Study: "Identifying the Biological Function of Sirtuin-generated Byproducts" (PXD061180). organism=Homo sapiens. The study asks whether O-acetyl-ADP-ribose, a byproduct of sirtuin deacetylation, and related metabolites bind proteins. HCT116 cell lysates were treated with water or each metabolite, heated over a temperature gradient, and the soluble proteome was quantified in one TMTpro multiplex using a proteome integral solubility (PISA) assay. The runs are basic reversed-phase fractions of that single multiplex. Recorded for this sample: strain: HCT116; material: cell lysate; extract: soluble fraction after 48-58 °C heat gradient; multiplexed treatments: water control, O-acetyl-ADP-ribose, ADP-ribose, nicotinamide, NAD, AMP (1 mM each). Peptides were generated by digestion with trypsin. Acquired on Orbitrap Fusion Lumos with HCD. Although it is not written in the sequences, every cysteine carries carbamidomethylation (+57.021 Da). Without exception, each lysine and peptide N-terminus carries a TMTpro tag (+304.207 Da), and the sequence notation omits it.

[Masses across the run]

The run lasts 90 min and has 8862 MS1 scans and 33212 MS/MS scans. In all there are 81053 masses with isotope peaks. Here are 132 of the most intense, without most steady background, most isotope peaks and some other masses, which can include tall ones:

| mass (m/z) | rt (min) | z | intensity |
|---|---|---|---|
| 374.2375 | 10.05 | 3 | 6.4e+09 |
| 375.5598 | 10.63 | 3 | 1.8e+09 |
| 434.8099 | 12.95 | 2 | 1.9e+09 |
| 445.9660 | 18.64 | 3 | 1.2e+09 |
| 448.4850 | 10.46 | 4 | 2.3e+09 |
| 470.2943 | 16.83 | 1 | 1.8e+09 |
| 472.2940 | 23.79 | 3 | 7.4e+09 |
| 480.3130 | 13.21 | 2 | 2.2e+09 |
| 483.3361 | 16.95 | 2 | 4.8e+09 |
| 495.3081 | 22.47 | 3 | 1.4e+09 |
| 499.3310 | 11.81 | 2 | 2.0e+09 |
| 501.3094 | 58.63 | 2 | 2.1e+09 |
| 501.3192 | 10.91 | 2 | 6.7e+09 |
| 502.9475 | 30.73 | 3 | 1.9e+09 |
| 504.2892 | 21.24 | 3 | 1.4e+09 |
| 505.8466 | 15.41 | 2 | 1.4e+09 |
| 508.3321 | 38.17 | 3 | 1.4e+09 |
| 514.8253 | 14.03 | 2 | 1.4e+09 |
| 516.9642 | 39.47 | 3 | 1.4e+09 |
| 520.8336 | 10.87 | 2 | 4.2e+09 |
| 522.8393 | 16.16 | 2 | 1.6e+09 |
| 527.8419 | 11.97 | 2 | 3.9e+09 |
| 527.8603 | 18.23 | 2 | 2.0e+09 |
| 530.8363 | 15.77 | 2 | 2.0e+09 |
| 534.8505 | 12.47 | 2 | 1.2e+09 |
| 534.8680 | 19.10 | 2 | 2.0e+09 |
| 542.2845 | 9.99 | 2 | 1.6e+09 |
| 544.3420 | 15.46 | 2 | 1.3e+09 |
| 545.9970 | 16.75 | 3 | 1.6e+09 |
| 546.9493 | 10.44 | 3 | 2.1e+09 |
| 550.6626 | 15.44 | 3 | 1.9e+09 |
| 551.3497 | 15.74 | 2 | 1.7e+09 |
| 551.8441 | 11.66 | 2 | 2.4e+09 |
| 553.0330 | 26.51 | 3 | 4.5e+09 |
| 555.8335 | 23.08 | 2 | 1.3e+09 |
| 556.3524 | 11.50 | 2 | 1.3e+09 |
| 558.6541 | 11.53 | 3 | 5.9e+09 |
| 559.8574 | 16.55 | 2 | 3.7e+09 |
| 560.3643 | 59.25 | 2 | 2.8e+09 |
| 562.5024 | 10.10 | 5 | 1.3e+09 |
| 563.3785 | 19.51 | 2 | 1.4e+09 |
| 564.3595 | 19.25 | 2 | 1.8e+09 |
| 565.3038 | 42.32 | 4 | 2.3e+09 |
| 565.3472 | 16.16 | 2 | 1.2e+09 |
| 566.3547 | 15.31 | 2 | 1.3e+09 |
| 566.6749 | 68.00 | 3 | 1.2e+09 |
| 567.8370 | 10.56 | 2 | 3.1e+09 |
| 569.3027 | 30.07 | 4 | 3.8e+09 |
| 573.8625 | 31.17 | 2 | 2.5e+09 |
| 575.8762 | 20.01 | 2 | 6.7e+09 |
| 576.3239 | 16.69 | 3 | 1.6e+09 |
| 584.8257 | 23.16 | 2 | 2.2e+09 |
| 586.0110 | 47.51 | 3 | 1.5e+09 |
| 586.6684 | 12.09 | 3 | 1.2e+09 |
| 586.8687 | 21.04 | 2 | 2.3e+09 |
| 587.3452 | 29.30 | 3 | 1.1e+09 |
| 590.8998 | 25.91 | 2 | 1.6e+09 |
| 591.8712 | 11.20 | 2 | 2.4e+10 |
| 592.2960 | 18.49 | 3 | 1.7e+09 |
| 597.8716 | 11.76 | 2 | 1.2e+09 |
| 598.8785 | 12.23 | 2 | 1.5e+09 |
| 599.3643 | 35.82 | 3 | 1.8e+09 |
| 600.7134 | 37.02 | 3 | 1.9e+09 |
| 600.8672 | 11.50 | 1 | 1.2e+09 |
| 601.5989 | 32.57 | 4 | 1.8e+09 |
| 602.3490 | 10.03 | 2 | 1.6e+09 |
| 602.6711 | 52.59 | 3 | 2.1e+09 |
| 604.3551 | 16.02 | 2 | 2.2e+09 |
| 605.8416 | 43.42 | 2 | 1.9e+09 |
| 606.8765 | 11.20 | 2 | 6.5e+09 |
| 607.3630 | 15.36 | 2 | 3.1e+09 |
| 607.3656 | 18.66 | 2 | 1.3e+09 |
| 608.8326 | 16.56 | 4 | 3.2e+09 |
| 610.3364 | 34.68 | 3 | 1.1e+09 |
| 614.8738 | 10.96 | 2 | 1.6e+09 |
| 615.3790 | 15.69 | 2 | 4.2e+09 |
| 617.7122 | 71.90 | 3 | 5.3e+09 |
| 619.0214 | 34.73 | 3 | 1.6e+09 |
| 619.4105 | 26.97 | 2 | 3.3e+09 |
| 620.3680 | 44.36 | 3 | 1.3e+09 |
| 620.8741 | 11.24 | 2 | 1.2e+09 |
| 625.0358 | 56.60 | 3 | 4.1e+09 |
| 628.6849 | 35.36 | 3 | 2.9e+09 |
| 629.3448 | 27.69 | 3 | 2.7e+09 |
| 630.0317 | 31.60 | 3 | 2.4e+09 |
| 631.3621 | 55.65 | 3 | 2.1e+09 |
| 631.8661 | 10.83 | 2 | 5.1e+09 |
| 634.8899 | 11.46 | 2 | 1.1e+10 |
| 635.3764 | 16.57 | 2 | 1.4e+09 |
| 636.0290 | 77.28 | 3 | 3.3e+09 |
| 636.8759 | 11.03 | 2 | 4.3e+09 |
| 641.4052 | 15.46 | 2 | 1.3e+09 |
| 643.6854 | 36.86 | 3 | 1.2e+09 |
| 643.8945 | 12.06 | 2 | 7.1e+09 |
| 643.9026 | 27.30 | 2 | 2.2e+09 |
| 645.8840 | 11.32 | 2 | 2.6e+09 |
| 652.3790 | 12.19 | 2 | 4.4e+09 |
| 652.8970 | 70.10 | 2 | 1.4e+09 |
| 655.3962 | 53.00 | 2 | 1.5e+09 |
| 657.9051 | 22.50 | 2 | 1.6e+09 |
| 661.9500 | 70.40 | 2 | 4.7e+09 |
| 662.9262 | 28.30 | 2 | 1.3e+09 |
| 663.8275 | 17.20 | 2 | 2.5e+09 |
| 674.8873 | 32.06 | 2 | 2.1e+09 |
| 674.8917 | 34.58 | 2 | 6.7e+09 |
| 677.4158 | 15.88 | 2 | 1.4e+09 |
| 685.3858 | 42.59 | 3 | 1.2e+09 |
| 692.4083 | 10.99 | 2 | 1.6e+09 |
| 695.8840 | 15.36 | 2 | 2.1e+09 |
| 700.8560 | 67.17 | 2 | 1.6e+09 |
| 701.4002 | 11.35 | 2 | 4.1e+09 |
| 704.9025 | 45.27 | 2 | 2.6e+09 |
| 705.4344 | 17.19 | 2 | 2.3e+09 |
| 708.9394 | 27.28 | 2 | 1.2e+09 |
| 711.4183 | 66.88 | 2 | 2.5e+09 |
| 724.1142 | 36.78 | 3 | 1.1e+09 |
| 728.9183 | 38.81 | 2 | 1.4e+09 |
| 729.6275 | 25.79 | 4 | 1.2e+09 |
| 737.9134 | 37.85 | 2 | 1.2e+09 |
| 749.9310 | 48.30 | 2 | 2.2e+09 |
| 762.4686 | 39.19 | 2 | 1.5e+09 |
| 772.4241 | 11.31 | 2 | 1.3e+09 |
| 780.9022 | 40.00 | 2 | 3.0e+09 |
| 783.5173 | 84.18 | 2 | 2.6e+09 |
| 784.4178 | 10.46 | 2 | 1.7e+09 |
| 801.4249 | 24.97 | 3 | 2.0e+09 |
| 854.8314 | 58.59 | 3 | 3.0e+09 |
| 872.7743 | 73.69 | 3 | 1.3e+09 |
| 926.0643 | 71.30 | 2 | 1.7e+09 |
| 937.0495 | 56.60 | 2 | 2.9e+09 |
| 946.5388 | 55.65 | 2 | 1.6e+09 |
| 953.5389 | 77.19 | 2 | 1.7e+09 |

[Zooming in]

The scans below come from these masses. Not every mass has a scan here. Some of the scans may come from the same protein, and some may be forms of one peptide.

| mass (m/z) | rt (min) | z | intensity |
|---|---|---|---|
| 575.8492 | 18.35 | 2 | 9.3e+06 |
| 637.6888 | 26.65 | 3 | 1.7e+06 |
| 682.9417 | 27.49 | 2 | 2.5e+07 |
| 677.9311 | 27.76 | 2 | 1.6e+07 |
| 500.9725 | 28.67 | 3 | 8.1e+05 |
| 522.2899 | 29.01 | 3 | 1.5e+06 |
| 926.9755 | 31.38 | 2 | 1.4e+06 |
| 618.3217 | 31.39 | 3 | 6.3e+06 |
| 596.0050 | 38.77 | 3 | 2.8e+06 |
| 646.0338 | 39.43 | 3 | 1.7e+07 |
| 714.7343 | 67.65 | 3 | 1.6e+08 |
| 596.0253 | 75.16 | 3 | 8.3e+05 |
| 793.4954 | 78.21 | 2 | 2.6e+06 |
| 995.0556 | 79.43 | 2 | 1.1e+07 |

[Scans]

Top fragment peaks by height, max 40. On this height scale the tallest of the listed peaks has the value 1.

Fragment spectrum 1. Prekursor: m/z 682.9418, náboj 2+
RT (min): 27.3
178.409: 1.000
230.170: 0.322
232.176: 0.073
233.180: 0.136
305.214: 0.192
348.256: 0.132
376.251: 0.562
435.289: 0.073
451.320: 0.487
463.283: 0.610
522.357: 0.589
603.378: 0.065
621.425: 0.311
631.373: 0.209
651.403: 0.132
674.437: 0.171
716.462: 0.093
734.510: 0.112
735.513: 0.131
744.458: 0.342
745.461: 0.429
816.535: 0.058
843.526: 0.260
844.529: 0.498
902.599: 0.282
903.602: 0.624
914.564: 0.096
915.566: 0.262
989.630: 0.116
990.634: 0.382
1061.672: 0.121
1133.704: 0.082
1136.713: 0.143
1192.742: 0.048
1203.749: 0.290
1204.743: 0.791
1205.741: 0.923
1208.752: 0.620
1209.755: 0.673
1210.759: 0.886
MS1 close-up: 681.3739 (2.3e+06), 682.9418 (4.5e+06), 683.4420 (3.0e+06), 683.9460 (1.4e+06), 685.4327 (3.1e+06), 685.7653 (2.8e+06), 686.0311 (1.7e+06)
Interpretation: ASPALVAK [secure, 99%]
Source protein: Signal transducing adapter molecule 1 (STAM, Q92783)
Fragment ions: b2 at 463.283 | y2 at 522.357 | b1 at 376.251 | y1 at 451.320 | b5 at 744.458 | y3 at 621.425 | y6 at 902.599 | b6 at 843.526 | b4 at 631.373 | cleaved tag at 305.214 | a1 at 348.256 | y7 at 989.630 | y4 at 734.510 | b7 at 914.564 | a5 at 716.462 | a2 at 435.289 | a4 at 603.378

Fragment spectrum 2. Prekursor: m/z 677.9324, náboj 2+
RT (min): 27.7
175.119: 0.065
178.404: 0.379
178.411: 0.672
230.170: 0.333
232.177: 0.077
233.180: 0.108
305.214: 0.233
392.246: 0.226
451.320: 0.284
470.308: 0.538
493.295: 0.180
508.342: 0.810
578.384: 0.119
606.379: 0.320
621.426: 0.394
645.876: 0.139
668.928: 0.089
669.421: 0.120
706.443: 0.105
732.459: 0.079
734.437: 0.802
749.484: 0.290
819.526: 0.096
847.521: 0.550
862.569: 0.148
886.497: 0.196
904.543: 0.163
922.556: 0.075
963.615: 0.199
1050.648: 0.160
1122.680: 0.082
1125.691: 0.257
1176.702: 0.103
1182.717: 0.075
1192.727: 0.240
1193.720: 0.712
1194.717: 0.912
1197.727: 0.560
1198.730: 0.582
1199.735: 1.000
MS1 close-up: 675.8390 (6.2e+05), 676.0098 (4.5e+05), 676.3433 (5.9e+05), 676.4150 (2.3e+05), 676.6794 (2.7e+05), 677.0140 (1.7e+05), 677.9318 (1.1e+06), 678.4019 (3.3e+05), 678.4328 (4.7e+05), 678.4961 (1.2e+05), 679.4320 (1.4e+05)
Interpretation: STLQIGK [secure, 99%]
Source protein: Centromere protein F (CENPF, P49454)
Fragment ions: y2 at 508.342 | b4 at 734.437 | b5 at 847.521 | y3 at 621.426 | b3 at 606.379 | y4 at 749.484 | y1 at 451.320 | cleaved tag at 305.214 | b1 at 392.246 | y6 at 963.615 | b2 at 493.295 | b6 at 904.543 | y5 at 862.569 | parent-NH3 2+ at 669.421 | a3 at 578.384 | a4 at 706.443 | a5 at 819.526 | parent-H2O 2+ at 668.928 | y4-NH3 at 732.459

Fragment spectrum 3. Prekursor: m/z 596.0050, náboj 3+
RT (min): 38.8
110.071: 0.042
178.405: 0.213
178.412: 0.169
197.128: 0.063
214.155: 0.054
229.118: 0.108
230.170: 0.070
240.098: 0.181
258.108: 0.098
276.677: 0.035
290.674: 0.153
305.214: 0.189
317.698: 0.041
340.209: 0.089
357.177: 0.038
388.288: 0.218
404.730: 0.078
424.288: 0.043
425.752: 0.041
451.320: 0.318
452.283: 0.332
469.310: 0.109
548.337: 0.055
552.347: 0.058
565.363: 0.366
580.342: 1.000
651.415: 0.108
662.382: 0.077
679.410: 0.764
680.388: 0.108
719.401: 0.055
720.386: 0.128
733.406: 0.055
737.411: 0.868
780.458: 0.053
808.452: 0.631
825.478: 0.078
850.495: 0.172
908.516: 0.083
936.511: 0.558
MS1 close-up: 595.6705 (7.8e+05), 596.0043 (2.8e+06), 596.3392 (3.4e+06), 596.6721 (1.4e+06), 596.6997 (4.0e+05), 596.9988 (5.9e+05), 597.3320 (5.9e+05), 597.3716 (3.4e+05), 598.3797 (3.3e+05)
Interpretation: FQVEQIGDNK [secure, 99%]
Source protein: Dystonin (DST, Q03001)
Fragment ions: b2 at 580.342 | y4 at 737.411 | b3 at 679.410 | b4 at 808.452 | b5 at 936.511 | y2 at 565.363 | b1 at 452.283 | y1 at 451.320 | cleaved tag at 305.214 | int. EQ-H2O at 240.098 | y5 at 850.495 | y4-NH3 at 720.386 | a3 at 651.415 | int. VE at 229.118 | y3 at 680.388 | int. EQ at 258.108 | a5 at 908.516 | b3-NH3 at 662.382 | a2 at 552.347 | y4-H2O at 719.401 | y2-NH3 at 548.337 | a4 at 780.458 | a1 at 424.288 | y5 2+ at 425.752 | int. QVE at 357.177

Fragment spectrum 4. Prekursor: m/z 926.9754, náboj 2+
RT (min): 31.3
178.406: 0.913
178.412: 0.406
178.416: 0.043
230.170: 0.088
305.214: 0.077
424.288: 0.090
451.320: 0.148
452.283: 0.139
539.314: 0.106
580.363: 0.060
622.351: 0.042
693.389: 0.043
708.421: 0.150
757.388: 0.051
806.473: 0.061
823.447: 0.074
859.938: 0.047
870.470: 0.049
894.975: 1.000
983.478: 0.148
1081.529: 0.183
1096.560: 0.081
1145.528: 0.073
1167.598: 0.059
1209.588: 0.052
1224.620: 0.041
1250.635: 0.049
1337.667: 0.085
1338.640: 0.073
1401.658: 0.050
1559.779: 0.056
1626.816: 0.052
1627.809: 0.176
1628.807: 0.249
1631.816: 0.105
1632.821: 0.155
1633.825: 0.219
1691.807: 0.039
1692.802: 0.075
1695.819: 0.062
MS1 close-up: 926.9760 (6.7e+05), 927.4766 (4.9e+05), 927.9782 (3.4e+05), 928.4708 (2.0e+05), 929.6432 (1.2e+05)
Interpretation: FSM(ox)ALCDQEK [secure, 99%]
Source protein: Cytosolic phospholipase A2 (PLA2G4A, P47712)
Fragment ions: parent-CH4SO 2+ at 894.975 | b7-CH4SO at 1081.529 | y3 at 708.421 | y5 at 983.478 | y1 at 451.320 | b1 at 452.283 | b2 at 539.314 | a1 at 424.288 | y9-CH4SO at 1337.667 | y6 at 1096.560 | cleaved tag at 305.214 | y4 at 823.447 | b7 at 1145.528 | b5-CH4SO at 806.473 | y2 at 580.363 | y7 at 1167.598 | b8-CH4SO at 1209.588 | b4 at 757.388 | y9 at 1401.658 | b5 at 870.470 | y8-CH4SO at 1250.635 | b4-CH4SO at 693.389 | b3-CH4SO at 622.351

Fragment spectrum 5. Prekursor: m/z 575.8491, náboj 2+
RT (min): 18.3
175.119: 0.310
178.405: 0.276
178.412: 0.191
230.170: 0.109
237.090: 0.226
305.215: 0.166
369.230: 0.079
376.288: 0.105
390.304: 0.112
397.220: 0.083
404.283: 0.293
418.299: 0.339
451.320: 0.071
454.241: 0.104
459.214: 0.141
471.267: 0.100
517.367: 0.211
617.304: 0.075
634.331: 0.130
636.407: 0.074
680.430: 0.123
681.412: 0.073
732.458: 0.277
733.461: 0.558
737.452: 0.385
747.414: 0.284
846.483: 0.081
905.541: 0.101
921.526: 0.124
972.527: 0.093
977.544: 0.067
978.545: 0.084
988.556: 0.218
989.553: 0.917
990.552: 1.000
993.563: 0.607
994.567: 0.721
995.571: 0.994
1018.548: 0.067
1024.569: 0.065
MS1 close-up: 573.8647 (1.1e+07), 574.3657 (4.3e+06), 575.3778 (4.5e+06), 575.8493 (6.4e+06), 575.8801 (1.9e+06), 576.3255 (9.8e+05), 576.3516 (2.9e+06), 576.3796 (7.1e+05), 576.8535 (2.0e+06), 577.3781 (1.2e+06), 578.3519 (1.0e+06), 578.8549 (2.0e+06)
Interpretation: VIYGPAAR [secure, 99%]
Source protein: Ectonucleotide pyrophosphatase/phosphodiesterase family member 1 (ENPP1, P22413)
Fragment ions: b4 at 737.452 | y1 at 175.119 | b1 at 404.283 | y7 at 747.414 | b2 at 517.367 | cleaved tag at 305.215 | y6 at 634.331 | b3 at 680.430 | a1 at 376.288 | y5-NH3 at 454.241 | b6 at 905.541 | y5 at 471.267 | y4-NH3 at 397.220 | y6-NH3 at 617.304

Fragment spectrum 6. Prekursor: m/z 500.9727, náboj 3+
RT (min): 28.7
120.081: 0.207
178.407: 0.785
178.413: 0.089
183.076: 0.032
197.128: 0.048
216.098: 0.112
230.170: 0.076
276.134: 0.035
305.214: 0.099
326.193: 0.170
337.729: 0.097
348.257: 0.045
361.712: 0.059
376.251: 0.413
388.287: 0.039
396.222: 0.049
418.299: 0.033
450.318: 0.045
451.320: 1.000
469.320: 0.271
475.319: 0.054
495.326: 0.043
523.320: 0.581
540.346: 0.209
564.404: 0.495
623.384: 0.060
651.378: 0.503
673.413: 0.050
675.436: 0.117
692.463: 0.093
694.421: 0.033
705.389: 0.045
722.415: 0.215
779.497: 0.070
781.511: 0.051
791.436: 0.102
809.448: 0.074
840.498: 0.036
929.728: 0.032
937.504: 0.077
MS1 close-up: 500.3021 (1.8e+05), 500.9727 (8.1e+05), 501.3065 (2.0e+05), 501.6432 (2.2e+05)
Interpretation: AFQASQIK [secure, 99%]
Source protein: Centromere protein F (CENPF, P49454)
Fragment ions: y1 at 451.320 | b2 at 523.320 | b3 at 651.378 | y2 at 564.404 | b1 at 376.251 | b4 at 722.415 | immonium F at 120.081 | y3-NH3 at 675.436 | int. SQ at 216.098 | b5-H2O at 791.436 | cleaved tag at 305.214 | y3 at 692.463 | b6 at 937.504 | b5 at 809.448 | y4 at 779.497 | a3 at 623.384 | a1 at 348.257 | b4-NH3 at 705.389 | a2 at 495.326 | int. FQ at 276.134 | a4 at 694.421

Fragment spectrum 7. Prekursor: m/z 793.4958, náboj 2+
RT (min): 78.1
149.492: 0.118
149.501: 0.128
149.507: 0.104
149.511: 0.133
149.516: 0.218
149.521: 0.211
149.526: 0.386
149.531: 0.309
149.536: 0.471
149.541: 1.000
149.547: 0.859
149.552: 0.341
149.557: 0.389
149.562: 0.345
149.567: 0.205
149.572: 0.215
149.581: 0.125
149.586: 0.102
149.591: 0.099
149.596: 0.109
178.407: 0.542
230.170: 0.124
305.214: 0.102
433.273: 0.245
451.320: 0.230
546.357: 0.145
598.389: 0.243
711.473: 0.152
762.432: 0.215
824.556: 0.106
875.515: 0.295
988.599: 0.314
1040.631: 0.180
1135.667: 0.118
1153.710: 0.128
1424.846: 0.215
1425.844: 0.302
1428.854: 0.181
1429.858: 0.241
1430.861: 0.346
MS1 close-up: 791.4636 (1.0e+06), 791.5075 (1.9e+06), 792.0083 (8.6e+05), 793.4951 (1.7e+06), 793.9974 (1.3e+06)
Interpretation: QISELLFK [secure, 99%]
Source protein: Zinc finger MYM-type protein 1 (ZMYM1, Q5SVZ6)
Fragment ions: b6 at 988.599 | b5 at 875.515 | b1 at 433.273 | y2 at 598.389 | y1 at 451.320 | b4 at 762.432 | y6 at 1040.631 | y3 at 711.473 | b2 at 546.357 | y7 at 1153.710 | b7 at 1135.667 | y4 at 824.556 | cleaved tag at 305.214

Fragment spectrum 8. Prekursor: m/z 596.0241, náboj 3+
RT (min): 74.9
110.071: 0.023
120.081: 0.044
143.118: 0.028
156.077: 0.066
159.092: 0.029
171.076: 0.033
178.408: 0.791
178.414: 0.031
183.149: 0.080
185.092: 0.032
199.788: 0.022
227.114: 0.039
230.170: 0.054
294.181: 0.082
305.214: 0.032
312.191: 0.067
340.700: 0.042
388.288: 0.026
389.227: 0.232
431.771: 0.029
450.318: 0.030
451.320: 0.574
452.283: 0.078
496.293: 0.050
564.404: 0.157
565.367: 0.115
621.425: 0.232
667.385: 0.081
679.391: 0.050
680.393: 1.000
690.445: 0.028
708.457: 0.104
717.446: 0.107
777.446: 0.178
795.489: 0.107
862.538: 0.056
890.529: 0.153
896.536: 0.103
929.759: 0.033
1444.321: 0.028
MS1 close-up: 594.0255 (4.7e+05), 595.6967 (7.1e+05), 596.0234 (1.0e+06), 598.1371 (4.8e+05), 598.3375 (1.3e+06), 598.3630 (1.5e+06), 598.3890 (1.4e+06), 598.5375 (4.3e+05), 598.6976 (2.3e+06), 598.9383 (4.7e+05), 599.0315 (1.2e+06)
Interpretation: FLDPITSSGIK [secure, 99%]
Source protein: Lysophosphatidylserine lipase ABHD12 (ABHD12, Q8N2K0)
Fragment ions: b3 at 680.393 | y1 at 451.320 | y3 at 621.425 | b4 at 777.446 | y2 at 564.404 | b5 at 890.529 | b2 at 565.367 | y5 at 795.489 | y4 at 708.457 | y6 at 896.536 | int. PIT-H2O at 294.181 | b1 at 452.283 | int. PIT at 312.191 | a5 at 862.538 | immonium F at 120.081 | cleaved tag at 305.214 | y4-H2O at 690.445

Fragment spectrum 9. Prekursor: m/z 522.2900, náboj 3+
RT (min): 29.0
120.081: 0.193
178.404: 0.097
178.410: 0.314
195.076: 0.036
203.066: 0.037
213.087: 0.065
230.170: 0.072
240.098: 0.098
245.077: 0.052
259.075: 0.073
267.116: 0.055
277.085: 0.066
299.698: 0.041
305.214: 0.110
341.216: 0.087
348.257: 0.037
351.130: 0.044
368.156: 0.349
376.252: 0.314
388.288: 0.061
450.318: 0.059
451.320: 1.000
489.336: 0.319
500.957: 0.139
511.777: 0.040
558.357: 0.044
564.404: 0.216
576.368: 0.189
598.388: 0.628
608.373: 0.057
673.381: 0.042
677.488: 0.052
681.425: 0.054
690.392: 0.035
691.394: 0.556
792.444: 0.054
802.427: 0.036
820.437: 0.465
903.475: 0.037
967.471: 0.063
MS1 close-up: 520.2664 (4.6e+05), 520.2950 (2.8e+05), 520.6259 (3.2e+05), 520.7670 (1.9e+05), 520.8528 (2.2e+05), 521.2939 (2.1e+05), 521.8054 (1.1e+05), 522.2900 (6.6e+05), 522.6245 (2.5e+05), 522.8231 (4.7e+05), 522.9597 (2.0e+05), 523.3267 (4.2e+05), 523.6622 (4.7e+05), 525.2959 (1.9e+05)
Interpretation: AISDEM(ox)FK [secure, 99%]
Source protein: Dystonin (DST, Q03001)
Fragment ions: y1 at 451.320 | y2 at 598.388 | b4 at 691.394 | b5 at 820.437 | b2 at 489.336 | b1 at 376.252 | immonium F at 120.081 | b3 at 576.368 | parent-CH4SO 3+ at 500.957 | cleaved tag at 305.214 | int. EM(ox)-H2O at 259.075 | int. EM(ox) at 277.085 | b6 at 967.471 | a5 at 792.444 | y3-CH4SO at 681.425 | int. DE at 245.077 | b3-H2O at 558.357 | b4-H2O at 673.381 | y2 2+ at 299.698 | a1 at 348.257 | int. SD at 203.066 | b6-CH4SO at 903.475 | b5-H2O at 802.427

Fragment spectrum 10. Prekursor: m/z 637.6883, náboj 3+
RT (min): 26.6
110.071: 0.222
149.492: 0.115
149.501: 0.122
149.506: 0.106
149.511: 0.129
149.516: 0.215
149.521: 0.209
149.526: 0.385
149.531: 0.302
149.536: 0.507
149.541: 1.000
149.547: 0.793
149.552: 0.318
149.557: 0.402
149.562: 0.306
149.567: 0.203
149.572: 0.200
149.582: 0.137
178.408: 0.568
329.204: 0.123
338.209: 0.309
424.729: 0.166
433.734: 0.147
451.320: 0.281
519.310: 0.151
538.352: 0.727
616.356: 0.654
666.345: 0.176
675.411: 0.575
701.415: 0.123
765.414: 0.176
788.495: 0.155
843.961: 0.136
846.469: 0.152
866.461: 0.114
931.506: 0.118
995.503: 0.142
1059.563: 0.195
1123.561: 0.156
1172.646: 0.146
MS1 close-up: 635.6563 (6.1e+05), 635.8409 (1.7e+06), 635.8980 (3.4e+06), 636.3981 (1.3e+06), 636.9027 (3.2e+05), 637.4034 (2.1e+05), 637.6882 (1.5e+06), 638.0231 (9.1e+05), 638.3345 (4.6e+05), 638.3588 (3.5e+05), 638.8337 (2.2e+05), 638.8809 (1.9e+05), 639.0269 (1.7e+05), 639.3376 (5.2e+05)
Interpretation: VDM(ox)VTEQLHSK [secure, 99%]
Source protein: Dystonin (DST, Q03001)
Fragment ions: y2 at 538.352 | parent-CH4SO 3+ at 616.356 | y3 at 675.411 | y3 2+ at 338.209 | y1 at 451.320 | immonium H at 110.071 | b7-CH4SO at 1059.563 | b4 at 765.414 | b3 at 666.345 | b7 at 1123.561 | y4 at 788.495 | b2 at 519.310 | b8-CH4SO at 1172.646 | b6 at 995.503 | y3-H2O 2+ at 329.204 | b4-CH4SO at 701.415 | b6-CH4SO at 931.506 | b5 at 866.461

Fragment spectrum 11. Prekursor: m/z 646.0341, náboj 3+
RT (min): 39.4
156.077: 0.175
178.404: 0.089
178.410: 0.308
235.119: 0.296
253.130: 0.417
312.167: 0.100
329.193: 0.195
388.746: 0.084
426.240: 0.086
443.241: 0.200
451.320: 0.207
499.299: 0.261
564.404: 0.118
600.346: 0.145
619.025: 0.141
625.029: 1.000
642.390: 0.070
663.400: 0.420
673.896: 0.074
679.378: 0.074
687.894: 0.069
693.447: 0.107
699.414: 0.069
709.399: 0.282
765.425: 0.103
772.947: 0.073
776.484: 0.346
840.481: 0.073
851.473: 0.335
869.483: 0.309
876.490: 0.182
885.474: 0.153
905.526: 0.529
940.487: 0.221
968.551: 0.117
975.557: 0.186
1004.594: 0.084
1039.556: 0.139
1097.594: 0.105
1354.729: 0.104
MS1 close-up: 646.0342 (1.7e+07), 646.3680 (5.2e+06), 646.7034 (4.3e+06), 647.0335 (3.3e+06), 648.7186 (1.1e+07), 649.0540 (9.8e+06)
Interpretation: HTVQDPLM(ox)ELK selected as M+1 [probable, 85%]
Source protein: Dystonin (DST, Q03001)
Fragment ions: y4-CH4SO at 776.484 | y1 at 451.320 | b5 2+ at 443.241 | b5 at 885.474 | y2 at 564.404 | y3 at 693.447 | y4 at 840.481 | b3 at 642.390

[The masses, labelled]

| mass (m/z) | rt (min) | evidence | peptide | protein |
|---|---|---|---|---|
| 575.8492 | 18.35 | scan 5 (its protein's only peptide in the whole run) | VIYGPAAR | ENPP1 (rests on one peptide) |
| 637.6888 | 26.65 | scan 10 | VDM(ox)VTEQLHSK | DST |
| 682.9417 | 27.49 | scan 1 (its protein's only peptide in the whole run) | ASPALVAK | STAM (rests on one peptide) |
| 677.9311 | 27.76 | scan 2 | STLQIGK | CENPF |
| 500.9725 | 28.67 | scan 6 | AFQASQIK | CENPF |
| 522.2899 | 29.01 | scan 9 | AISDEM(ox)FK | DST |
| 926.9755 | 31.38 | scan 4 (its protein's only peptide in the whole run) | FSM(ox)ALCDQEK | PLA2G4A (rests on one peptide) |
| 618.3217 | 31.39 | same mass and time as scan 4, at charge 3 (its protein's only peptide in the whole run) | FSM(ox)ALCDQEK | PLA2G4A (rests on one peptide) |
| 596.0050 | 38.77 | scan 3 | FQVEQIGDNK | DST |
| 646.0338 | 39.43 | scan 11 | HTVQDPLM(ox)ELK selected as M+1 | DST |
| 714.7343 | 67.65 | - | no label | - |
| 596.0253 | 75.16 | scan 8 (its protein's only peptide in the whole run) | FLDPITSSGIK | ABHD12 (rests on one peptide) |
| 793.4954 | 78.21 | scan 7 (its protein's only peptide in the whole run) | QISELLFK | ZMYM1 (rests on one peptide) |
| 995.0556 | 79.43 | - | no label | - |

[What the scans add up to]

- Scans 2 and 6: 2 peptides of Centromere protein F (CENPF, P49454). These scans cover residues 257-263 and 466-473 of its 3114 residues.
- Scans 3, 9, 10 and 11: 4 peptides of Dystonin (DST, Q03001). These scans cover residues 1241-1248, 5043-5053, 6345-6355 and 7295-7304 of its 7570 residues.